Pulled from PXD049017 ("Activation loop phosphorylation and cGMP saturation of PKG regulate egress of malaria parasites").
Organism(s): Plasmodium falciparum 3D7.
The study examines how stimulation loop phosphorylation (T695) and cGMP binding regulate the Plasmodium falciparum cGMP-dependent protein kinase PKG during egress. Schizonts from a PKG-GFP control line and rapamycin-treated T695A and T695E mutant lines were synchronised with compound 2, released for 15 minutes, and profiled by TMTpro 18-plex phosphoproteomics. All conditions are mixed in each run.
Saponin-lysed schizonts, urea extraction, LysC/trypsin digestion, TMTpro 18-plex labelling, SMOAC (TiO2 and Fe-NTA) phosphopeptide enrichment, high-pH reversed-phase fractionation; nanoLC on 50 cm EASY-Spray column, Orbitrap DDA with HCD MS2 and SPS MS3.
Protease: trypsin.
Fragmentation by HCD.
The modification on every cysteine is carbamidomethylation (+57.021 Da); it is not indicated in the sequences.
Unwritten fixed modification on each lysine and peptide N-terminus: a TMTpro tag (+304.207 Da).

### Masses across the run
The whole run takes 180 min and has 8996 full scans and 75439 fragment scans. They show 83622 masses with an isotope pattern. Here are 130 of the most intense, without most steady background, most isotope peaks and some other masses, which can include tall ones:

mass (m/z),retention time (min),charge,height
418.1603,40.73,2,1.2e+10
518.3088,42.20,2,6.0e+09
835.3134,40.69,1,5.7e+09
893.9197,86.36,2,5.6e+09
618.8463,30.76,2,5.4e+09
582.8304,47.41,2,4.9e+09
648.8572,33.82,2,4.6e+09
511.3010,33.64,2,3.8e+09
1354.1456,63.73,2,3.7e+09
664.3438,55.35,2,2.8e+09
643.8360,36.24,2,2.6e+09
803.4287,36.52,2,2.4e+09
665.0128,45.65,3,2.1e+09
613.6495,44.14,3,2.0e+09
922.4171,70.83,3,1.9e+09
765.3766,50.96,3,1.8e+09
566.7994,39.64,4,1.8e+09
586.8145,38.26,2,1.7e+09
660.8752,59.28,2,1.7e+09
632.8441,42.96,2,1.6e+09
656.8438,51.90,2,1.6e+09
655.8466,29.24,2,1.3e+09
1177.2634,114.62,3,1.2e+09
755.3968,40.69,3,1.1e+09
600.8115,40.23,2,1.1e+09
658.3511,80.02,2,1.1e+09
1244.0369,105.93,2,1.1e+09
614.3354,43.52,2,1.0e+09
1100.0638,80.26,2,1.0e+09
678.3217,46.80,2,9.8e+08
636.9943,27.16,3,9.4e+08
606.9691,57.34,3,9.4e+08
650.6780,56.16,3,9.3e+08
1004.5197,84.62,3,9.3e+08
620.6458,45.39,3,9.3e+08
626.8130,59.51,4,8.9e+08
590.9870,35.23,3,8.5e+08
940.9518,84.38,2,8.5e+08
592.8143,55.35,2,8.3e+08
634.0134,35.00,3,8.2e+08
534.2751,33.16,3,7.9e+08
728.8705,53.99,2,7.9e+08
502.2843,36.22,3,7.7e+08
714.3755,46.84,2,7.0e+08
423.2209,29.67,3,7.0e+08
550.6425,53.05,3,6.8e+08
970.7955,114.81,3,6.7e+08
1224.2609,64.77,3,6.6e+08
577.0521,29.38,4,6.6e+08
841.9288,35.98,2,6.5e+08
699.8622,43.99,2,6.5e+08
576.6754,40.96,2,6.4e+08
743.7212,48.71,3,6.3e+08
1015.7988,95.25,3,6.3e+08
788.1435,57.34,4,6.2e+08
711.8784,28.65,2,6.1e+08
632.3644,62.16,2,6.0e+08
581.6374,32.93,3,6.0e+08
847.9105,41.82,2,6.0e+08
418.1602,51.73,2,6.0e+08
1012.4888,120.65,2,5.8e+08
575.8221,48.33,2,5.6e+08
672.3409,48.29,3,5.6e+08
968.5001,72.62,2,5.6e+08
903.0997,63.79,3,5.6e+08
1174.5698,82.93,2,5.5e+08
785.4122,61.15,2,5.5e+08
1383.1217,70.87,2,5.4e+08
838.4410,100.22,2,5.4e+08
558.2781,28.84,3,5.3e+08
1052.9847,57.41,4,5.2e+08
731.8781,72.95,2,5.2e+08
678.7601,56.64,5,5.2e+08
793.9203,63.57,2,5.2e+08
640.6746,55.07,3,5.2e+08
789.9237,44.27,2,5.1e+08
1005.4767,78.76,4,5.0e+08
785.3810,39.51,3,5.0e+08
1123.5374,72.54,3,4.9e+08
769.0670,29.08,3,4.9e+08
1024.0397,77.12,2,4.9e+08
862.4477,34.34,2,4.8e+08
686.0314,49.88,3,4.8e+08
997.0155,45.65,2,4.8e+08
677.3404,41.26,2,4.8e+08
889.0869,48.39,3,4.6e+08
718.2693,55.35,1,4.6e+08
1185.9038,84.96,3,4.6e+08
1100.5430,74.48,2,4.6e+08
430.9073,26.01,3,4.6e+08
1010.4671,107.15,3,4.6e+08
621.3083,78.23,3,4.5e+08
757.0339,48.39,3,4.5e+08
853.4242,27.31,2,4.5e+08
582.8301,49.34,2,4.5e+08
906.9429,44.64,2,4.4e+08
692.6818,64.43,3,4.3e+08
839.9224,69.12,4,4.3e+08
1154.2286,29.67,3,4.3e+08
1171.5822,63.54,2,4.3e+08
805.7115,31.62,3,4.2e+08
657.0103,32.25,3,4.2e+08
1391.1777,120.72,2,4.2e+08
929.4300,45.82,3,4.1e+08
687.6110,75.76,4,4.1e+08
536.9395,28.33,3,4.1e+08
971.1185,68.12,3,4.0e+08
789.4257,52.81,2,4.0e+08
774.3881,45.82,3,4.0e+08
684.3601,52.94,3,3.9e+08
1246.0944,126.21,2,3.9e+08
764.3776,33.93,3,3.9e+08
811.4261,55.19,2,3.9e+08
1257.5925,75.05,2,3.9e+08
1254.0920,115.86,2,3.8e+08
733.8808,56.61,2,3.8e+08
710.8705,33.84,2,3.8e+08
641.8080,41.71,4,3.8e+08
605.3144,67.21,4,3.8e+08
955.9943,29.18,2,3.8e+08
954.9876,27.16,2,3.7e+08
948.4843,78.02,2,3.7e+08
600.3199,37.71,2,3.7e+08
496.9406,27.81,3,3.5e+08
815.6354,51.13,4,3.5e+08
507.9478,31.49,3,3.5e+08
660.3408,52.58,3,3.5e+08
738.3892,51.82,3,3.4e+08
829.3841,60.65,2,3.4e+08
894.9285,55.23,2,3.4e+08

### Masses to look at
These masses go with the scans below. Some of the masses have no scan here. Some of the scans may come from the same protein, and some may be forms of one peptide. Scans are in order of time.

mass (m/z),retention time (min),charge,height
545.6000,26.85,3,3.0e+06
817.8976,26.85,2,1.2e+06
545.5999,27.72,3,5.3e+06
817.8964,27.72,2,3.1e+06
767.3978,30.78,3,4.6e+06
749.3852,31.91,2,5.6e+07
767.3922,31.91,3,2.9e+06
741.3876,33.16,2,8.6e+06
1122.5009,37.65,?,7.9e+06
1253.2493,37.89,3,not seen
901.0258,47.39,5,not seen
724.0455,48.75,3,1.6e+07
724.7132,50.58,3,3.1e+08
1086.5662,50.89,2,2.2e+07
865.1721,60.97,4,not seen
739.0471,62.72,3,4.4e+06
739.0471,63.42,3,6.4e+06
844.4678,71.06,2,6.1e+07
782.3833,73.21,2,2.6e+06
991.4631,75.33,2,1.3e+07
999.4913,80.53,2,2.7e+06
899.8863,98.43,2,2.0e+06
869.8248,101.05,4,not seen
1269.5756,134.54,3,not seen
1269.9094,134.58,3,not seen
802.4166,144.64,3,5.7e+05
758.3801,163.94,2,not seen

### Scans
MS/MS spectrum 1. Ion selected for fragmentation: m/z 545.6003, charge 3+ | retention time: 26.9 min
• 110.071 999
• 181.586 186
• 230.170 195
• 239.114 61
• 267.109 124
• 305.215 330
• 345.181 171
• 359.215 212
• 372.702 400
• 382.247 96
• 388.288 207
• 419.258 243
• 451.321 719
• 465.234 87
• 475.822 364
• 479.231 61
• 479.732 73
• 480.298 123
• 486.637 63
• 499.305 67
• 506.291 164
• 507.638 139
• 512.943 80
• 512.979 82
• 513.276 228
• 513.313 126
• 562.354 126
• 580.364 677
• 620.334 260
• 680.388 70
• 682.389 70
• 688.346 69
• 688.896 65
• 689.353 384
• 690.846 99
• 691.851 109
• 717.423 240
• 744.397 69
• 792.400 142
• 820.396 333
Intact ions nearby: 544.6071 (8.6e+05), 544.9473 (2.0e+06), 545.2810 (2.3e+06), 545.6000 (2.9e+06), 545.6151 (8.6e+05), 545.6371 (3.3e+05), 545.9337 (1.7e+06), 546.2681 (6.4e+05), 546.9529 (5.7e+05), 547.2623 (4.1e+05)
Peptide call: NSNS[Phospho]MHEK (high, 99%)
Peak labels: Imm-H 110.071, y1 451.321, y2 580.364, b4-H3PO4 689.353, b5-H3PO4 820.396, tag ion 305.215, b3 620.334, b1 419.258, y3 717.423, y3 2+ 359.215, b2 506.291, y2-H2O 562.354, int. HE 267.109, p-H3PO4 3+ 512.943, b6-H3PO4 2+ isotope 479.732, b6-H3PO4 2+ 479.231, int. HE-CO 239.114

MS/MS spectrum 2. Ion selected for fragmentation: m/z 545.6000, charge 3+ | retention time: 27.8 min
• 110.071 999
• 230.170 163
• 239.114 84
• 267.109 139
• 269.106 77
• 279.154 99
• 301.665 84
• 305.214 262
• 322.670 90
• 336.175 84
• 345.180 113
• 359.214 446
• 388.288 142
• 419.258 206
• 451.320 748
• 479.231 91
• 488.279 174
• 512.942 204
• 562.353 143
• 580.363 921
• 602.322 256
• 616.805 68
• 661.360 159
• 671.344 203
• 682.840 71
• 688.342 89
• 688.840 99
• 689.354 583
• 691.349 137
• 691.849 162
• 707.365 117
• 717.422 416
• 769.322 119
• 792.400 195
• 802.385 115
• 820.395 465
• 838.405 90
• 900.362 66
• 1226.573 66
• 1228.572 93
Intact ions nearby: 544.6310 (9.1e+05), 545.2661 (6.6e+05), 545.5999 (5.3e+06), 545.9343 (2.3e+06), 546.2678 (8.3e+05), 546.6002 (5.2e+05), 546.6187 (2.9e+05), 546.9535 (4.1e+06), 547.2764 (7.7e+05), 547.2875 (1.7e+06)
The same precursor as scan 1. A modification may sit on another residue here, which would move the fragments between the two sites. The peaks in common include that scan's b1, y1, y2, y3 and y3 2+.
Peptide call: NS[Phospho]NSMHEK (high, 99%)
Peak labels: Imm-H 110.071, y2 580.363, y1 451.320, b4-H3PO4 689.354, b5-H3PO4 820.395, y3 2+ 359.214, y3 717.422, tag ion 305.214, b3-H3PO4 602.322, b1 419.258, p-H3PO4 3+ 512.942, b2-H3PO4 488.279, y2-H2O 562.353, int. HE 267.109, b4-H2O 769.322, b6-H3PO4 2+ 479.231, int. HE-CO 239.114, int. MH 269.106, b5-H2O 900.362

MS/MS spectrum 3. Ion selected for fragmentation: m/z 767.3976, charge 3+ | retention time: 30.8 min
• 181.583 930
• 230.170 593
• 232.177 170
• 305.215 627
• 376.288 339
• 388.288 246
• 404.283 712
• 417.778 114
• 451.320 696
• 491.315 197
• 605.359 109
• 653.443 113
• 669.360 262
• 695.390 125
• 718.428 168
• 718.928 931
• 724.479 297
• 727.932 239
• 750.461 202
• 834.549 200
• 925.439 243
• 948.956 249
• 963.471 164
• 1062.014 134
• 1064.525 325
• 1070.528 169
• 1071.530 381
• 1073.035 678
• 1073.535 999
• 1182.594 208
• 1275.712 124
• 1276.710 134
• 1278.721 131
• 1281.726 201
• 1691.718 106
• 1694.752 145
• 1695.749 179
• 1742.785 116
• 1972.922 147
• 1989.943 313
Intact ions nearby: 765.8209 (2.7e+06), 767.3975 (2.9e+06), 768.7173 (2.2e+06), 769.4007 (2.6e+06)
Peptide call: VSNGGEDEVSNGREDK (medium, 65%) / other (very low, 35%)
Peak labels: b1 404.283, y1 451.320, tag ion 305.215, a1 376.288, y9 2+ 669.360, y15 2+ 948.956, b2 491.315, b7 963.471, y3 695.390, b3 605.359

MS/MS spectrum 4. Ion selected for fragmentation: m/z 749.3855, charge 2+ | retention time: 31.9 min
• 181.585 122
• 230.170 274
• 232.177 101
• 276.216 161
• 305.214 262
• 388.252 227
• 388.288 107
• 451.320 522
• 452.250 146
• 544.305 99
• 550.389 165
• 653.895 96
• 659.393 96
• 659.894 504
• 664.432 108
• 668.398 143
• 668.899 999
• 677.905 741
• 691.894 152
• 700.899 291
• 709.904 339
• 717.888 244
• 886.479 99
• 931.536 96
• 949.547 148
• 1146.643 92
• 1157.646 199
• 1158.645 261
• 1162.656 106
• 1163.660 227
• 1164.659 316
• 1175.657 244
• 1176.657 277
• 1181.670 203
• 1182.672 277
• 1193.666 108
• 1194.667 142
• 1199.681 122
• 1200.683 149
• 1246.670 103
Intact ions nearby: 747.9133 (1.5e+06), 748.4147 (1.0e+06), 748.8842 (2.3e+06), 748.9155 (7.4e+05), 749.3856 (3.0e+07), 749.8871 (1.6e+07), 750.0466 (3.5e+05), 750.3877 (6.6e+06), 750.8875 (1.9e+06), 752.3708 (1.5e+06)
Peptide call: M[Oxidation]S[Phospho]SQNVK (low, 50%) / M[Oxidation]SS[Phospho]QNVK (low, 40%)
Localization is not certain.
Peak labels for the leading candidate: y1 451.320, tag ion 305.214, y2 550.389, b1 452.250, y3 664.432

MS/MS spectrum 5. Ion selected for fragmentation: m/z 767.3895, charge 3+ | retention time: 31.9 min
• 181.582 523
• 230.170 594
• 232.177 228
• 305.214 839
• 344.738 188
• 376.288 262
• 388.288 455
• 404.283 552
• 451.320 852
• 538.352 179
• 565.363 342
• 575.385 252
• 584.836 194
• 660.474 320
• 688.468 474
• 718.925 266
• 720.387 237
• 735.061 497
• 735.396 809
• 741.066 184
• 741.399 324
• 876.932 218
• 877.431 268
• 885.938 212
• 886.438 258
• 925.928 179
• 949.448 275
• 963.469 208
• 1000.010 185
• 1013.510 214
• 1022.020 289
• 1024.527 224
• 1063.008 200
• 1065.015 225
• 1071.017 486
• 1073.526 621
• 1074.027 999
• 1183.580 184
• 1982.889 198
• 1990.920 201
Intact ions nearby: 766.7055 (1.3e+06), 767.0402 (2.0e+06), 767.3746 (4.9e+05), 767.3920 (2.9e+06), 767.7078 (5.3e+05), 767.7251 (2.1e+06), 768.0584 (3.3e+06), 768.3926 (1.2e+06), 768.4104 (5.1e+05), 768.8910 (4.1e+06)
Peptide call: VSNGGEDEVSNGREDK (low, 60%) / other (low, 40%)
Peak labels: y1 451.320, tag ion 305.214, b1 404.283, a1 376.288, b7 963.469

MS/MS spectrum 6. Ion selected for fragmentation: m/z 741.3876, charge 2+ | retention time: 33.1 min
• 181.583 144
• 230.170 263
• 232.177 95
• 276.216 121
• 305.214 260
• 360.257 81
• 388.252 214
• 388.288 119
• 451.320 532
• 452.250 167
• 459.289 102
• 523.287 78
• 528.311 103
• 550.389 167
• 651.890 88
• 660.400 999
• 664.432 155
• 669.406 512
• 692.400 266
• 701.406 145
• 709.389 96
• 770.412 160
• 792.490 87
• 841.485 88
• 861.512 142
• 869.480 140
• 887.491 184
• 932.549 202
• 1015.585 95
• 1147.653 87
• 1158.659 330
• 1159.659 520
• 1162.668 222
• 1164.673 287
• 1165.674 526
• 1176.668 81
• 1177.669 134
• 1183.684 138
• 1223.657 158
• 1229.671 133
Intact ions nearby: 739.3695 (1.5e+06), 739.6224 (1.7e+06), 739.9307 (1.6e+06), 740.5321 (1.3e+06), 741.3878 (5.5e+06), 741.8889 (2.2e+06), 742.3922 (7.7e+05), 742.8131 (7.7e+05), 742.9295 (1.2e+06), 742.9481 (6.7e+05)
Peptide call: M[Oxidation]AS[Phospho]QNVK (high, 99%)
Peak labels: y1 451.320, p-H3PO4 2+ 692.400, tag ion 305.214, y6-H3PO4 932.549, y2 550.389, b1 452.250, y3 664.432, y5-H3PO4 861.512, b2-CH4SO 459.289, p-CH4SO 2+ 709.389, y4 792.490, b2 523.287

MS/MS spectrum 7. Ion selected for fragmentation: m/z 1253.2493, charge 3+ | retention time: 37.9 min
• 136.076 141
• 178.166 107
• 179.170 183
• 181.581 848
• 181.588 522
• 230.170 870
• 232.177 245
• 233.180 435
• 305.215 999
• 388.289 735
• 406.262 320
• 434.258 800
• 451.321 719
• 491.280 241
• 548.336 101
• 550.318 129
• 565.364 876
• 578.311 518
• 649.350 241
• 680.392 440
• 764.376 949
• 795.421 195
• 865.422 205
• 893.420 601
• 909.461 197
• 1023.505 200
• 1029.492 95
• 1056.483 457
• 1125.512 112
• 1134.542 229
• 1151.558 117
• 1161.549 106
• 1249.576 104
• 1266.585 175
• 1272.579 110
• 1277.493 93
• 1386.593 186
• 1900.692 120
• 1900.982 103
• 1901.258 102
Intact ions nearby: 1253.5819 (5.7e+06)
Peptide call: EGSADEYSQDNNNNKTDDQNNDDNK via the M+1 peak (fairly high, 90%)
Peak labels: tag ion 305.215, b5 764.376, y2 565.364, b1 434.258, y1 451.321, b6 893.420, b3 578.311, b7 1056.483, y3 680.392, a1 406.262, b2 491.280, b4 649.350, y7-NH3 1134.542, a6 865.422, y6 1023.505, y5 909.461, y4 795.421, b10 1386.593, y8 1266.585, Imm-Y 136.076, a3 550.318, y7 1151.558, b8-H2O 1125.512, y8-NH3 1249.576, y2-NH3 548.336

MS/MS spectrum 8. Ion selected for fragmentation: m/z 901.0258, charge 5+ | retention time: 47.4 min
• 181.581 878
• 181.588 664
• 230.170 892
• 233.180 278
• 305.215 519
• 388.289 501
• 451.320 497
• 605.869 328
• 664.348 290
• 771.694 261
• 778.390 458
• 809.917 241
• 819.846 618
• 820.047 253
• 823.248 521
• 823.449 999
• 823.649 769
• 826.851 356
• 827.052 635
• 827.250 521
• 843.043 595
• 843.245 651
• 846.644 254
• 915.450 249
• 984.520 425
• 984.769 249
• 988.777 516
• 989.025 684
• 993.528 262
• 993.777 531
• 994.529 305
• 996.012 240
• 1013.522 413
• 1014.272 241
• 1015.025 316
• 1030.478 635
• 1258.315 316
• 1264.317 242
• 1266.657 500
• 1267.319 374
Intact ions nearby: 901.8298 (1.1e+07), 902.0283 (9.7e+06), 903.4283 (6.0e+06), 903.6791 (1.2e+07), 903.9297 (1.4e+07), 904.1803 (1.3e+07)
Peptide call: not identified

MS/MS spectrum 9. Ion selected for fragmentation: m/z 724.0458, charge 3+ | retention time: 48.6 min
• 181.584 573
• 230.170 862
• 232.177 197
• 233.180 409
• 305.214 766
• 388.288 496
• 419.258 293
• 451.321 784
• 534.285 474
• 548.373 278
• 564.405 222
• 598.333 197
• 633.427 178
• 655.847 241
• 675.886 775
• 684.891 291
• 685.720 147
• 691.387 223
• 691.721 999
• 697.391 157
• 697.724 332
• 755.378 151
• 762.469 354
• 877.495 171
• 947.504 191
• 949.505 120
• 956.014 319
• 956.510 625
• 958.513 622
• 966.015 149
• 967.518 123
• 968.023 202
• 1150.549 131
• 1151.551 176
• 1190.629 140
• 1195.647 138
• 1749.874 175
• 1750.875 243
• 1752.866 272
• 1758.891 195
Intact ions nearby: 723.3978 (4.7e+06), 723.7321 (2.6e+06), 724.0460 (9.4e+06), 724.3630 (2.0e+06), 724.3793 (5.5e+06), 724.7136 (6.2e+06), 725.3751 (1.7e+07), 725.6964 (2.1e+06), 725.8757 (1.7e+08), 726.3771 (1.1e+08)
Peptide call: NDNKDDES[Phospho]LK (high, 99%)
Peak labels: y1 451.321, tag ion 305.214, b2 534.285, y4-H3PO4 762.469, b1 419.258, b6 2+ 655.847, p-H3PO4 3+ 691.387, y2 564.405, b5 2+ 598.333, y3-H3PO4 633.427, y5-H3PO4 877.495, b5 1195.647

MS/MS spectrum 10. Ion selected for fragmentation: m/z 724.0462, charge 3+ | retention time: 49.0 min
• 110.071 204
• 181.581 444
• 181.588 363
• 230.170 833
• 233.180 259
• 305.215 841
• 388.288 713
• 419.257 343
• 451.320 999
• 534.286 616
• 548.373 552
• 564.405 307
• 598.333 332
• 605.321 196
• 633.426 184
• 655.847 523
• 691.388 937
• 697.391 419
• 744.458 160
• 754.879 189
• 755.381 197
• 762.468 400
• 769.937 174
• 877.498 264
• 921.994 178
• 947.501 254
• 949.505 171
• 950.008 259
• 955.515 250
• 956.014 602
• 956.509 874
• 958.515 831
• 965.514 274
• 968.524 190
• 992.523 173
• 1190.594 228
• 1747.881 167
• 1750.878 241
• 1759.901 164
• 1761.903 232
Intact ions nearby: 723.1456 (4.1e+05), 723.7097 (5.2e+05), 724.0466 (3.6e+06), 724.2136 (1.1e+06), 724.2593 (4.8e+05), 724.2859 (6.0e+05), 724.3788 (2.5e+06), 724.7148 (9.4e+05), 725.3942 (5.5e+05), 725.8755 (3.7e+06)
The same precursor as scan 9 and at about the same time. Recurring here: that scan's b1, b2, b5 2+, b6 2+, y1 and y2.
Peptide call: NDNKDDES[Phospho]LK (high, 99%)
Peak labels: y1 451.320, p-H3PO4 3+ 691.388, tag ion 305.215, b2 534.286, b6 2+ 655.847, y4-H3PO4 762.468, b1 419.257, b5 2+ 598.333, y2 564.405, y5-H3PO4 877.498, b8-H3PO4 2+ isotope 755.381, b8-H3PO4 2+ 754.879, y3-H3PO4 633.426, y8-H3PO4 2+ 769.937, y6-H3PO4 992.523

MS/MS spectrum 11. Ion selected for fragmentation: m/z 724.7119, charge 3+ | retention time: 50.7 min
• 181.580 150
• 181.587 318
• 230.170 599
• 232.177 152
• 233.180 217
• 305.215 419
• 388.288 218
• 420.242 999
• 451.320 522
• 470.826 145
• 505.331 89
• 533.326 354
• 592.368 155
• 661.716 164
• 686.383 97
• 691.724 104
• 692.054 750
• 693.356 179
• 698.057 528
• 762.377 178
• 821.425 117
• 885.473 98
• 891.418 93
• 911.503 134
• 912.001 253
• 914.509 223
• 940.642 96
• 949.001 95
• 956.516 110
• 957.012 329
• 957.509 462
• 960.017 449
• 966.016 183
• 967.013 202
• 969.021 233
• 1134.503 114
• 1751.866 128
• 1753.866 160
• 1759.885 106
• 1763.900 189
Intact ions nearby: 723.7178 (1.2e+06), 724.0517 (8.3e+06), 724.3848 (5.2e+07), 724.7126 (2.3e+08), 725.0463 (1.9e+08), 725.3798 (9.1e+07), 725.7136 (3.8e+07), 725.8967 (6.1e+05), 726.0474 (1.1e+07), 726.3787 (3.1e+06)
Peptide call: DICS[Phospho]ENEGKK (high, 99%)
Peak labels: b1 420.242, p-H3PO4 3+ 692.054, y1 451.320, tag ion 305.215, b2 533.326, b3 693.356, b4-H3PO4 762.377, y5 2+ 592.368, y3 2+ 470.826, b7-H3PO4 1134.503, y3 940.642, b5-H3PO4 891.418, a2 505.331

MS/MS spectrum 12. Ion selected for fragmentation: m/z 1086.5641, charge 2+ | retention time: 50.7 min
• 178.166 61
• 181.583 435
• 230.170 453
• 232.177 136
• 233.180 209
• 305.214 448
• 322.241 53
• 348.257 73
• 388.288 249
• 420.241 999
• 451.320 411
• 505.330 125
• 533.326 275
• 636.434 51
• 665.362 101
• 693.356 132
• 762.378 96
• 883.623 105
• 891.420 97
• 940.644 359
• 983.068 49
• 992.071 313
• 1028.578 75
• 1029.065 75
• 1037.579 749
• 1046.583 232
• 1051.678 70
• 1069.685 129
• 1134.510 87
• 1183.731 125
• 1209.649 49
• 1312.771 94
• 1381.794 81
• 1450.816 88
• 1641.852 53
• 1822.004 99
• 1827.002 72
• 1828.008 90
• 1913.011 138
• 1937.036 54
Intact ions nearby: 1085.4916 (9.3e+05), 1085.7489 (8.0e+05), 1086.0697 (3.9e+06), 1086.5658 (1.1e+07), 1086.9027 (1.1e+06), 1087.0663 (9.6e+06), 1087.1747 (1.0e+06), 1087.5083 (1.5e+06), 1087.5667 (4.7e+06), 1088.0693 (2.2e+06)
Same neutral mass as scan 11, in a different charge state and at about the same time. Shared peaks include that scan's b1, b2, b3, y1 and y3.
Peptide call: DICS[Phospho]ENEGKK (high, 99%)
Peak labels: b1 420.241, p-H3PO4 2+ 1037.579, tag ion 305.214, y1 451.320, y3 940.644, b2 533.326, b3 693.356, y4 1069.685, a2 505.330, y5 1183.731, y2 883.623, a3 665.362, b5-H3PO4 891.420, b4-H3PO4 762.378, y6 1312.771, b7-H3PO4 1134.510, y7-H3PO4 1381.794, y4-H2O 1051.678

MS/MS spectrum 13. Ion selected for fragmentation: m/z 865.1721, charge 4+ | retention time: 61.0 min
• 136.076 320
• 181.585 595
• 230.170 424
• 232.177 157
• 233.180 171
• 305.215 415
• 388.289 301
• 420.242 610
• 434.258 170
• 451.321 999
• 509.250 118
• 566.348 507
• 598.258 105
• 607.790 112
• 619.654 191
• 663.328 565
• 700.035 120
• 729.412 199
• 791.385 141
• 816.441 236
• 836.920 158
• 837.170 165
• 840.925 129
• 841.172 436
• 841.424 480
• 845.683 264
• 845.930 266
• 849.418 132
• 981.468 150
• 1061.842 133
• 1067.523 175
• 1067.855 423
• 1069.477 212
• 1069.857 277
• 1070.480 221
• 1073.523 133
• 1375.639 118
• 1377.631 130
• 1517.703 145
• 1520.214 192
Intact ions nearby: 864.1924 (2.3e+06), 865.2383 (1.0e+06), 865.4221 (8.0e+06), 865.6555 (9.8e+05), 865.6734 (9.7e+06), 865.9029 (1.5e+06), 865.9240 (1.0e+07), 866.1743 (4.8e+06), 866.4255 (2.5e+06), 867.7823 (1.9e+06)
Peptide call: unidentified

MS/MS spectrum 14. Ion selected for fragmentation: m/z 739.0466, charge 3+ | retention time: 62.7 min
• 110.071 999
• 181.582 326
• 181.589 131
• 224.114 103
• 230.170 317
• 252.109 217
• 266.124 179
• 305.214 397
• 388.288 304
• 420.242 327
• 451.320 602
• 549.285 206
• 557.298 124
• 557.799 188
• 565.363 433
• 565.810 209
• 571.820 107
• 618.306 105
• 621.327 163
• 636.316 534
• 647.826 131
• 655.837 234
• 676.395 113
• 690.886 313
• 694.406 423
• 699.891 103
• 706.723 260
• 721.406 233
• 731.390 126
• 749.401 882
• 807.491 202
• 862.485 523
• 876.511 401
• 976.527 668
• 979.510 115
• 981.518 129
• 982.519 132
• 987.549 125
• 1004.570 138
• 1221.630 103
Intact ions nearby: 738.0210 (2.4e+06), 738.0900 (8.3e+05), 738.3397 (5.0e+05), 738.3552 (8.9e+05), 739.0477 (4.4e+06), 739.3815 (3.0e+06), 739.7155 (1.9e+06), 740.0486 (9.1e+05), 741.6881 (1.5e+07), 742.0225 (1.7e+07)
Peptide call: DESLINHQS[Phospho]IENK (high, 99%)
Peak labels: Imm-H 110.071, b4 749.401, b6 976.527, y1 451.320, b3 636.316, b5 862.485, y2 565.363, y3 694.406, y5-H3PO4 876.511, tag ion 305.214, b1 420.242, b9-H3PO4 2+ 655.837, a4 721.406, int. NH 252.109, b2 549.285, y4 807.491, int. HQ 266.124, b8 2+ 621.327, y6-H3PO4 1004.570, b4-H2O 731.390, b7 2+ 557.298, y3-H2O 676.395, b3-H2O 618.306, int. NH-CO 224.114

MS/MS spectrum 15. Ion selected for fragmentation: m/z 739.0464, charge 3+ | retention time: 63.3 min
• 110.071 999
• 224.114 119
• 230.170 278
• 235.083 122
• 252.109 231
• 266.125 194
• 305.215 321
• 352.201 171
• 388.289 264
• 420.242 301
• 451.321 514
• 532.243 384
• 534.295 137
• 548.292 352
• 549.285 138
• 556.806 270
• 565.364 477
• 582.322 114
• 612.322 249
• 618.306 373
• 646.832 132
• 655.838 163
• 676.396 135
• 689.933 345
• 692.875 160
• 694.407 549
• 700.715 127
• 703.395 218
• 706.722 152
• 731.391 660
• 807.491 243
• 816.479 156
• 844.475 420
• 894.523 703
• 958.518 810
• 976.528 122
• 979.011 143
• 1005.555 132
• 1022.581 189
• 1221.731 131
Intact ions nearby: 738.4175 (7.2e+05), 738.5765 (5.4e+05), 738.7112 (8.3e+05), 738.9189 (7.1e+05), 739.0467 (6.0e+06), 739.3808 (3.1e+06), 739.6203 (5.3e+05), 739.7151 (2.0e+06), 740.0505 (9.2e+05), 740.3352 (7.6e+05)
The same precursor as scan 14. A modification may sit on another residue here, which would move the fragments between the two sites. Recurring here: that scan's b1, b2, y1, y2, y3 and y4.
Peptide call: DES[Phospho]LINHQSIENK (high, 99%)
Peak labels: Imm-H 110.071, b6-H3PO4 958.518, y5 894.523, b4-H3PO4 731.391, y3 694.407, y1 451.321, y2 565.364, b5-H3PO4 844.475, b3-H3PO4 618.306, b7-H3PO4 2+ 548.292, tag ion 305.215, b1 420.242, b8-H3PO4 2+ 612.322, y4 807.491, int. NH 252.109, int. HQ 266.125, y6 1022.581, b9-H3PO4 2+ 655.838, b2 549.285, y3-H2O 676.396, y6-NH3 1005.555, int. NH-CO 224.114

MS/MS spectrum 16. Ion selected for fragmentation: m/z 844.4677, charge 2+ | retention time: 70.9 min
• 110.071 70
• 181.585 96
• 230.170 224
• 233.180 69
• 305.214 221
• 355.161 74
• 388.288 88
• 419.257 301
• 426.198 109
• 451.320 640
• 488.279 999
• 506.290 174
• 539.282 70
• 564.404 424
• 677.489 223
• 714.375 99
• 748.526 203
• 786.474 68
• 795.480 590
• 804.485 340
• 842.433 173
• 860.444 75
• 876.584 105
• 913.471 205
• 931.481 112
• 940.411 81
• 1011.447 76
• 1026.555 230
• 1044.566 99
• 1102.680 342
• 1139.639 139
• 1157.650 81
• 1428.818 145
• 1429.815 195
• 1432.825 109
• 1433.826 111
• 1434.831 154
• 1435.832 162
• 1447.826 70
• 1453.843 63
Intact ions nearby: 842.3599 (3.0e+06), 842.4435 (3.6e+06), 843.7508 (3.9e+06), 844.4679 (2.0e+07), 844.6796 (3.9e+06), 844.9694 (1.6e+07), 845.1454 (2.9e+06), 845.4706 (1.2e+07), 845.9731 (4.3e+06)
Peptide call: NS[Phospho]PEQAIIK (high, 99%)
Peak labels: b2-H3PO4 488.279, y1 451.320, p-H3PO4 2+ 795.480, y2 564.404, y7 1102.680, b1 419.257, b7-H3PO4 1026.555, y3 677.489, tag ion 305.214, b6-H3PO4 913.471, y4 748.526, b5-H3PO4 842.433, b8-H3PO4 1139.639, int. PEQA 426.198, y5 876.584, b4-H3PO4 714.375, b5 940.411, b6 1011.447, int. PEQ 355.161, int. PEQAI 539.282

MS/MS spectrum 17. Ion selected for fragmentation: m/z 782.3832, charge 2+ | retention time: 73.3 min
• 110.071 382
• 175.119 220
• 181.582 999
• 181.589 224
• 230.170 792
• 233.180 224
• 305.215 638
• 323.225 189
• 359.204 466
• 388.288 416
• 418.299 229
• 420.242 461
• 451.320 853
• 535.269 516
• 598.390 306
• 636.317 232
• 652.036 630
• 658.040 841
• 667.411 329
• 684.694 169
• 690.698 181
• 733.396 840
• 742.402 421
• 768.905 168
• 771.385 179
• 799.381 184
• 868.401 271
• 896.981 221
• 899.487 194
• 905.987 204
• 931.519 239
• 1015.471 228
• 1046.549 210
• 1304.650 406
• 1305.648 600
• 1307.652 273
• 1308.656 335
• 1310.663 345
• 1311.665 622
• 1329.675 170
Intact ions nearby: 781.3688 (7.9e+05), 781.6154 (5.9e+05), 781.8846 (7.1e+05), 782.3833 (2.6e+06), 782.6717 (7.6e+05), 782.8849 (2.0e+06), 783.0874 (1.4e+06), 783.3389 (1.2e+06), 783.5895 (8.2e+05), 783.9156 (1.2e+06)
Peptide call: DDTYS[Phospho]FK (high, 99%)
Peak labels: y1 451.320, p-H3PO4 2+ 733.396, tag ion 305.215, b2 535.269, b1 420.242, y3-H3PO4 667.411, y2 598.390, b5-H3PO4 868.401, y5-H3PO4 931.519, b3 636.317, b6-H3PO4 1015.471, y6-H3PO4 1046.549, b4 799.381, a4 771.385

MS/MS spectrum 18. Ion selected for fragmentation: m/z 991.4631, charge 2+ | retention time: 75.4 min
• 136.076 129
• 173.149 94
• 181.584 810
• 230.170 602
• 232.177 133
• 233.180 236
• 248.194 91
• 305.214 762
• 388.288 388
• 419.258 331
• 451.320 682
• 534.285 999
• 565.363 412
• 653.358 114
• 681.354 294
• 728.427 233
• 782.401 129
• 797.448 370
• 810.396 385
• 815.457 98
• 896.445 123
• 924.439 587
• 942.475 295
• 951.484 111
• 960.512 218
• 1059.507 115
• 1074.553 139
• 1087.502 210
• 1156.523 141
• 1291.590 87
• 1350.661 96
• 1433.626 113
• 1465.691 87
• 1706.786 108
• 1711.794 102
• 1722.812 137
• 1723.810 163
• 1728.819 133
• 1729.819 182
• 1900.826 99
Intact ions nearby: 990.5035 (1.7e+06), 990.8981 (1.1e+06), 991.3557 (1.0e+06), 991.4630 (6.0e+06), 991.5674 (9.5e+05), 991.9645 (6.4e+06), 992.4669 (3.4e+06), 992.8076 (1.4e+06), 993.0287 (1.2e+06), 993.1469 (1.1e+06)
Peptide call: NDFENYS[Phospho]YNK (high, 99%)
Peak labels: b2 534.285, tag ion 305.214, y1 451.320, b5 924.439, y2 565.363, b4 810.396, y4-H3PO4 797.448, b1 419.258, p-H3PO4 2+ 942.475, b3 681.354, y3 728.427, y5-H3PO4 960.512, b6 1087.502, b7-H3PO4 1156.523, y6-H3PO4 1074.553, a4 782.401, Imm-Y 136.076, a5 896.445, a6 1059.507, a3 653.358, b9-H3PO4 1433.626, y8-H3PO4 1350.661, y9-H3PO4 1465.691

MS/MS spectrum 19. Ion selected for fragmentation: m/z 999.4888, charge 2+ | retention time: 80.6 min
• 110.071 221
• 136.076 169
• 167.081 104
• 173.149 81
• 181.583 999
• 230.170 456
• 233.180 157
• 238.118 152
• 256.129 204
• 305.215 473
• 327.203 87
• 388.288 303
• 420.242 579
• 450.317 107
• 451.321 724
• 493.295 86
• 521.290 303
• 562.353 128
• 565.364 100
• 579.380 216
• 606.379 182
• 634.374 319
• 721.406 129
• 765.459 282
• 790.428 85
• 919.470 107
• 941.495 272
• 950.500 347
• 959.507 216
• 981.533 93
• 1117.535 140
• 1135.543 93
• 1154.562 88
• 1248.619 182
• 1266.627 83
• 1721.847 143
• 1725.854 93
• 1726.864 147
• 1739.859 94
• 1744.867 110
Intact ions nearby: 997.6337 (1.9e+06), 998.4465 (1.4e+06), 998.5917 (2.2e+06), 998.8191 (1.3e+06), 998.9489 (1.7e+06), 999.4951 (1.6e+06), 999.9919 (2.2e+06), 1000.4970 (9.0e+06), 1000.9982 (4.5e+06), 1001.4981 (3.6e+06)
Peptide call: DTLSS[Phospho]ESEWQK (fairly high, 95%)
Peak labels: y1 451.321, b1 420.242, tag ion 305.215, p-H3PO4 2+ 950.500, b3 634.374, b2 521.290, y3 765.459, y2 579.380, a3 606.379, b4 721.406, y2-NH3 562.353, b6-H3PO4 919.470, y5 981.533, b8-H3PO4 1135.543, a2 493.295, b5-H3PO4 790.428, y8-H3PO4 1266.627

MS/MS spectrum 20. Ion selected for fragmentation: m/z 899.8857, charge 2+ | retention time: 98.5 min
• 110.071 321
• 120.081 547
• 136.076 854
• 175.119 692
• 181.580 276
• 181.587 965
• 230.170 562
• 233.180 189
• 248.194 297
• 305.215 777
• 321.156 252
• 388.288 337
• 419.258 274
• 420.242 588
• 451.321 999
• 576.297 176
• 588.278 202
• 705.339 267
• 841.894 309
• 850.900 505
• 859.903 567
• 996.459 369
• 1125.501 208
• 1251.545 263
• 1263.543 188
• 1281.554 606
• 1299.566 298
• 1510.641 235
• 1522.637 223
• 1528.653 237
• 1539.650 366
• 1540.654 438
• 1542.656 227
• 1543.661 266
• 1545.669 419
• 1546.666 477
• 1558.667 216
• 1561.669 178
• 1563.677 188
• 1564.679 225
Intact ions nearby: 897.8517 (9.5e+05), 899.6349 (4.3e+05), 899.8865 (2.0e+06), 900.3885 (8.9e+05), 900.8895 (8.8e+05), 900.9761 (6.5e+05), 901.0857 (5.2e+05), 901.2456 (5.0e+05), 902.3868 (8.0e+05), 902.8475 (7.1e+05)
Peptide call: DSS[Phospho]EFFNSYYR (fairly high, 90%) / DS[Phospho]SEFFNSYYR (very low, 10%)
Localization is not certain.
Peak labels for the leading candidate: Imm-Y 136.076, tag ion 305.215, y1 175.119, y10-H3PO4 1281.554, b1 420.242, Imm-F 120.081, p-H3PO4 2+ 850.900, y7 996.459, b4-H3PO4 705.339, y2-NH3 321.156, y8 1125.501, y4 588.278, b3-H3PO4 576.297

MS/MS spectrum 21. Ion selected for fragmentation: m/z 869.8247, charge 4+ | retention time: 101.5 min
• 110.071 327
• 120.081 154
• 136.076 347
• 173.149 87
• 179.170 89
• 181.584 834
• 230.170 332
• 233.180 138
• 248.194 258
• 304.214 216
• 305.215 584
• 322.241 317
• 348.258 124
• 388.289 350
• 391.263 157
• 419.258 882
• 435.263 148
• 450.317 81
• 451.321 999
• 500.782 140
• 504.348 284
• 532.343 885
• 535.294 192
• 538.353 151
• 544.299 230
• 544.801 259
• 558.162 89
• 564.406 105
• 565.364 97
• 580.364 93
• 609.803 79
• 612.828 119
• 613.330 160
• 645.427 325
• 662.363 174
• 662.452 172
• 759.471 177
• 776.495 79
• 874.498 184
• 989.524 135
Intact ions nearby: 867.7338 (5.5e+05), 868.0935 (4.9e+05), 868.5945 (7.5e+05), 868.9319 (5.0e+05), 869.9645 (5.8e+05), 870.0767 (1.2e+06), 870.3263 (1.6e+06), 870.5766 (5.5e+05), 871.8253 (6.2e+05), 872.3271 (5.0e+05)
Peptide call: no peptide assigned

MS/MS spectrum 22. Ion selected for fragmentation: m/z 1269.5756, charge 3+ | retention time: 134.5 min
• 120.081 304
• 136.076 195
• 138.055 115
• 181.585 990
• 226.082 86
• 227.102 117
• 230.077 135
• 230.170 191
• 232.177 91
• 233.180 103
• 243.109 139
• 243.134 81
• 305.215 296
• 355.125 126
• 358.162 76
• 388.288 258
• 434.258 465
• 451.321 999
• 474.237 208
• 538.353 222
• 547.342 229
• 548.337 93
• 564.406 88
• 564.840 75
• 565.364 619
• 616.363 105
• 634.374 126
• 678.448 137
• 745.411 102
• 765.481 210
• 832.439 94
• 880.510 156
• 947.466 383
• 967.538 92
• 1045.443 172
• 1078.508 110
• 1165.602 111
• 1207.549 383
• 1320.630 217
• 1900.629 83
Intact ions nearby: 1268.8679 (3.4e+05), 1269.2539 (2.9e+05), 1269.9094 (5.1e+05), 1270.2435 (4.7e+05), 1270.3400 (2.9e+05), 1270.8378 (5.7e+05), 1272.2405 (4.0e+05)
Peptide call: ELSES[Phospho]DMELLNQENDGFLEDM[Oxidation]SDSINK (fairly high, 90%) / ELS[Phospho]ESDMELLNQENDGFLEDM[Oxidation]SDSINK (very low, 5%)
Localization is not certain.
Peak labels for the leading candidate: y1 451.321, y2 565.364, b1 434.258, b8-H3PO4 1207.549, b6-H3PO4 947.466, Imm-F 120.081, tag ion 305.215, b2 547.342, b9-H3PO4 1320.630, y4 765.481, b6 1045.443, y5 880.510, int. NQ 243.109, y3 678.448, int. ND 230.077, b3 634.374, y8-CH4SO 1165.602, b7-H3PO4 1078.508, b3-H2O 616.363, b4-H2O 745.411, b5-H3PO4 832.439, y2-NH3 548.337, y6 967.538, int. EL 243.134, int. LED 358.162

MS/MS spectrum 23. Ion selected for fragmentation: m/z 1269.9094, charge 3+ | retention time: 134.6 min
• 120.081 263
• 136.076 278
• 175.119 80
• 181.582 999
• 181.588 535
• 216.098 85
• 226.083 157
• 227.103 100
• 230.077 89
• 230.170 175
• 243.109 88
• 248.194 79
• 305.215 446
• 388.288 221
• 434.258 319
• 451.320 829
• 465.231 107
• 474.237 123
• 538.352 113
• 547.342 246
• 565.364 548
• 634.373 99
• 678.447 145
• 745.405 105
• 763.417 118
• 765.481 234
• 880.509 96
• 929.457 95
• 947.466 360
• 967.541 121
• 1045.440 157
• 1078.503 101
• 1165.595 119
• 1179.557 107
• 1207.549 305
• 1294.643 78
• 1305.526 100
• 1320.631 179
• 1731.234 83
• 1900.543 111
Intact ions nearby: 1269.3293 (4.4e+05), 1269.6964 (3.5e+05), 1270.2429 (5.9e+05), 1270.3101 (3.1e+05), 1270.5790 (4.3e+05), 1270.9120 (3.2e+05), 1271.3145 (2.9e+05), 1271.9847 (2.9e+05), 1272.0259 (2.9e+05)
Peptide call: ELSES[Phospho]DMELLNQENDGFLEDM[Oxidation]SDSINK via the M+1 peak (medium, 80%) / ELSES[Phospho]DMELLNQEN[Deamidated]DGFLEDM[Oxidation]SDSINK (very low, 5%) / ELSES[Phospho]DMELLN[Deamidated]QENDGFLEDM[Oxidation]SDSINK (very low, 5%)
The 1 Da shift has two readings: isotope or deamidation.
Peak labels for the leading candidate: y1 451.320, y2 565.364, tag ion 305.215, b6-H3PO4 947.466, b1 434.258, b8-H3PO4 1207.549, Imm-F 120.081, b2 547.342, y4 765.481, b9-H3PO4 1320.631, b6 1045.440, y3 678.447, y6 967.541, b4 763.417, b4-H2O 745.405, b7-H3PO4 1078.503, b8 1305.526, b3 634.373, y5 880.509, int. ND 230.077, int. NQ 243.109, y9-CH4SO 1294.643

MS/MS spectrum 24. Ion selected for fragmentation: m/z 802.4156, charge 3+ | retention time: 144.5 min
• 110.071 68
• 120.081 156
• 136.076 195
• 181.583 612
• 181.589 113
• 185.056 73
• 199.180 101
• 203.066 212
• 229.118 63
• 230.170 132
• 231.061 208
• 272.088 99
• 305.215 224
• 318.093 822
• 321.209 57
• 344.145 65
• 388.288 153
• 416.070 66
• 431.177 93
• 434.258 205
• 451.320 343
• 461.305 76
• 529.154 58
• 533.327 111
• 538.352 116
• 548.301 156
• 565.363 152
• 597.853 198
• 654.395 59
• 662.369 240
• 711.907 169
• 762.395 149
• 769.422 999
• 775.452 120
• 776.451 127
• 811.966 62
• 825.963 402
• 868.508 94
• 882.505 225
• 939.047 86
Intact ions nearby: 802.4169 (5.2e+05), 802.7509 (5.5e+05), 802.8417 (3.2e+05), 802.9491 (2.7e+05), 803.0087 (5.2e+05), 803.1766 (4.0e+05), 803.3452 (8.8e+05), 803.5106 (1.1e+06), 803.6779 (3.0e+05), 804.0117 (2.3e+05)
Peptide call: ENVDKLDDLLLIDS[Phospho]D (high, 99%)
Peak labels: b8 2+ 769.422, y3-H3PO4 318.093, b9 2+ 825.963, b10 2+ 882.505, tag ion 305.215, y2-H3PO4 203.066, int. DD 231.061, b1 434.258, b5 2+ 597.853, b7 2+ 711.907, b2 548.301, b4 762.395, int. DKLD 776.451, y4-H3PO4 431.177, b11 2+ 939.047, y3 416.070, int. LDD 344.145, int. LD 229.118, b6 2+ 654.395, y4 529.154

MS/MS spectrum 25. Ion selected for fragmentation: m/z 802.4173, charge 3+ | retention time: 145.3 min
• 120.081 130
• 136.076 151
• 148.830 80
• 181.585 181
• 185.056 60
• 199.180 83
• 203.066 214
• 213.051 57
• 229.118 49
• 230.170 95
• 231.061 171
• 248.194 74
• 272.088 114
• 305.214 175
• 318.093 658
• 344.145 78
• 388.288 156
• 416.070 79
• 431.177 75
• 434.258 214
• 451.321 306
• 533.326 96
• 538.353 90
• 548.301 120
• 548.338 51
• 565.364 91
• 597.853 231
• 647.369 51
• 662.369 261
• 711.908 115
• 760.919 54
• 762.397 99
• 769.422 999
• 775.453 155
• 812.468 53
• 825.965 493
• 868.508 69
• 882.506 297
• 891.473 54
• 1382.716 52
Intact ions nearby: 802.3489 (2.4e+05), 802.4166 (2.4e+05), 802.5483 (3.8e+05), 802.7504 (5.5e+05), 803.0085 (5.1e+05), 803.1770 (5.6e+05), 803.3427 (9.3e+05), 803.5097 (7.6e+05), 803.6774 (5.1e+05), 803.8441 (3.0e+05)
The same precursor as scan 24. Recurring here: scan 24's b2, b4, b5 2+, b7 2+, b8 2+, b9 2+, b10 2+ and y3.
Peptide call: ENVDKLDDLLLIDS[Phospho]D (high, 99%)
Peak labels: b8 2+ 769.422, y3-H3PO4 318.093, b9 2+ 825.965, b10 2+ 882.506, b5 2+ 597.853, b1 434.258, y2-H3PO4 203.066, tag ion 305.214, int. DD 231.061, b2 548.301, b7 2+ 711.908, b4 762.397, y3 416.070, int. LDD 344.145, y4-H3PO4 431.177, b3 647.369, int. DK 548.338, int. LD 229.118

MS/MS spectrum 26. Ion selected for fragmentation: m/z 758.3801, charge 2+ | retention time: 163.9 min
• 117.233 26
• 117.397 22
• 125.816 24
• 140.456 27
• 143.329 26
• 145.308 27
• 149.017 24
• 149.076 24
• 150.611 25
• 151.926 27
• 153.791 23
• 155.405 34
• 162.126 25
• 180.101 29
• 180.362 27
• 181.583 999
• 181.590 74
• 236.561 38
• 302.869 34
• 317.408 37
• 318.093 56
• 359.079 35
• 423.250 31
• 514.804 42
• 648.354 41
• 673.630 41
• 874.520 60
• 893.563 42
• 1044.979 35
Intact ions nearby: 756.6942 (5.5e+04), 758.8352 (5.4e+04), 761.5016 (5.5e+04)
Peptide call: LDDLLLIDS[Phospho]D (medium, 65%) / other (very low, 35%)
Peak labels: b5 874.520, y3-H3PO4 318.093, b3 648.354

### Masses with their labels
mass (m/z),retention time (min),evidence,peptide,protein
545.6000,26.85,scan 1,NSNS[Phospho]MHEK,Uncharacterized protein (O96256)
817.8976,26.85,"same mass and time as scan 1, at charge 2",NSNS[Phospho]MHEK,Uncharacterized protein (O96256)
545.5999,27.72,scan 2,NS[Phospho]NSMHEK,Uncharacterized protein (O96256)
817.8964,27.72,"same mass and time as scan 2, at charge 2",NS[Phospho]NSMHEK,Uncharacterized protein (O96256)
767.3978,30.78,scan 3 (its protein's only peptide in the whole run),VSNGGEDEVSNGREDK (uncertain),"PF10_0343, if the peptide is right (rests on one peptide)"
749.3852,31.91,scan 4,M[Oxidation]S[Phospho]SQNVK (site uncertain),Uncharacterized protein (Q9U0H2)
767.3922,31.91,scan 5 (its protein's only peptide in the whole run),VSNGGEDEVSNGREDK (uncertain),"PF10_0343, if the peptide is right (rests on one peptide)"
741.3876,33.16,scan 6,M[Oxidation]AS[Phospho]QNVK,Uncharacterized protein (Q9U0H2)
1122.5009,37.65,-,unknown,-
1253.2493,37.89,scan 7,EGSADEYSQDNNNNKTDDQNNDDNK via the M+1 peak,Rhoptry protein (Q8I5C6)
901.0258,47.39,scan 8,unknown,-
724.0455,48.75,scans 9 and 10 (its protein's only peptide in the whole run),NDNKDDES[Phospho]LK,"WD repeat-containing protein, putative (Q8I5L8) (rests on one peptide)"
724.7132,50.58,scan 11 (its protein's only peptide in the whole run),DICS[Phospho]ENEGKK,HT1 (rests on one peptide)
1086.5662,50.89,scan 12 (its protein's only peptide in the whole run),DICS[Phospho]ENEGKK,HT1 (rests on one peptide)
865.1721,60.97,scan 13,unknown,-
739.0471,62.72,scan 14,DESLINHQS[Phospho]IENK,Uncharacterized protein (O96256)
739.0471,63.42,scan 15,DES[Phospho]LINHQSIENK,Uncharacterized protein (O96256)
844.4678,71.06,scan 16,NS[Phospho]PEQAIIK,Macro domain-containing protein (C0H4N1)
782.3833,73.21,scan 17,DDTYS[Phospho]FK,Uncharacterized protein (O96256)
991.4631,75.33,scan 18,NDFENYS[Phospho]YNK,Macro domain-containing protein (C0H4N1)
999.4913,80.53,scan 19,DTLSS[Phospho]ESEWQK,Uncharacterized protein (O96256)
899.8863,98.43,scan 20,DSS[Phospho]EFFNSYYR (site uncertain),Uncharacterized protein (O96256)
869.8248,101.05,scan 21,unknown,-
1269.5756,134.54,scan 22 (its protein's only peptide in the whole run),ELSES[Phospho]DMELLNQENDGFLEDM[Oxidation]SDSINK (site uncertain),Plasmodium RESA N-terminal domain-containing protein (Q8IK18) (rests on one peptide)
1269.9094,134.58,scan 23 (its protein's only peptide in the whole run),ELSES[Phospho]DMELLNQENDGFLEDM[Oxidation]SDSINK via the M+1 peak (uncertain),Plasmodium RESA N-terminal domain-containing protein (Q8IK18) (rests on one peptide)
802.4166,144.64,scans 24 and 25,ENVDKLDDLLLIDS[Phospho]D,"CCR4-associated factor 16, putative (Q8ILC3)"
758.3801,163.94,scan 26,LDDLLLIDS[Phospho]D (uncertain),"CCR4-associated factor 16, putative (Q8ILC3), if the peptide is right"

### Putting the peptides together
- Scans 1, 2, 14, 15, 17, 19 and 20: 5 peptides of Uncharacterized protein (PF3D7_0217600, O96256). These scans cover residues 350-360, 732-738, 1019-1026, 1408-1418 and 1530-1542 of its 1710 residues.
- Scans 4 and 6: 2 peptides of Uncharacterized protein (PF3D7_0411800, Q9U0H2). These scans cover residues 559-565 and 587-593 of its 1928 residues.
- Scans 16 and 18: 2 peptides of Macro domain-containing protein (PF3D7_0717100, C0H4N1). These scans cover residues 212-220 and 668-677 of its 912 residues.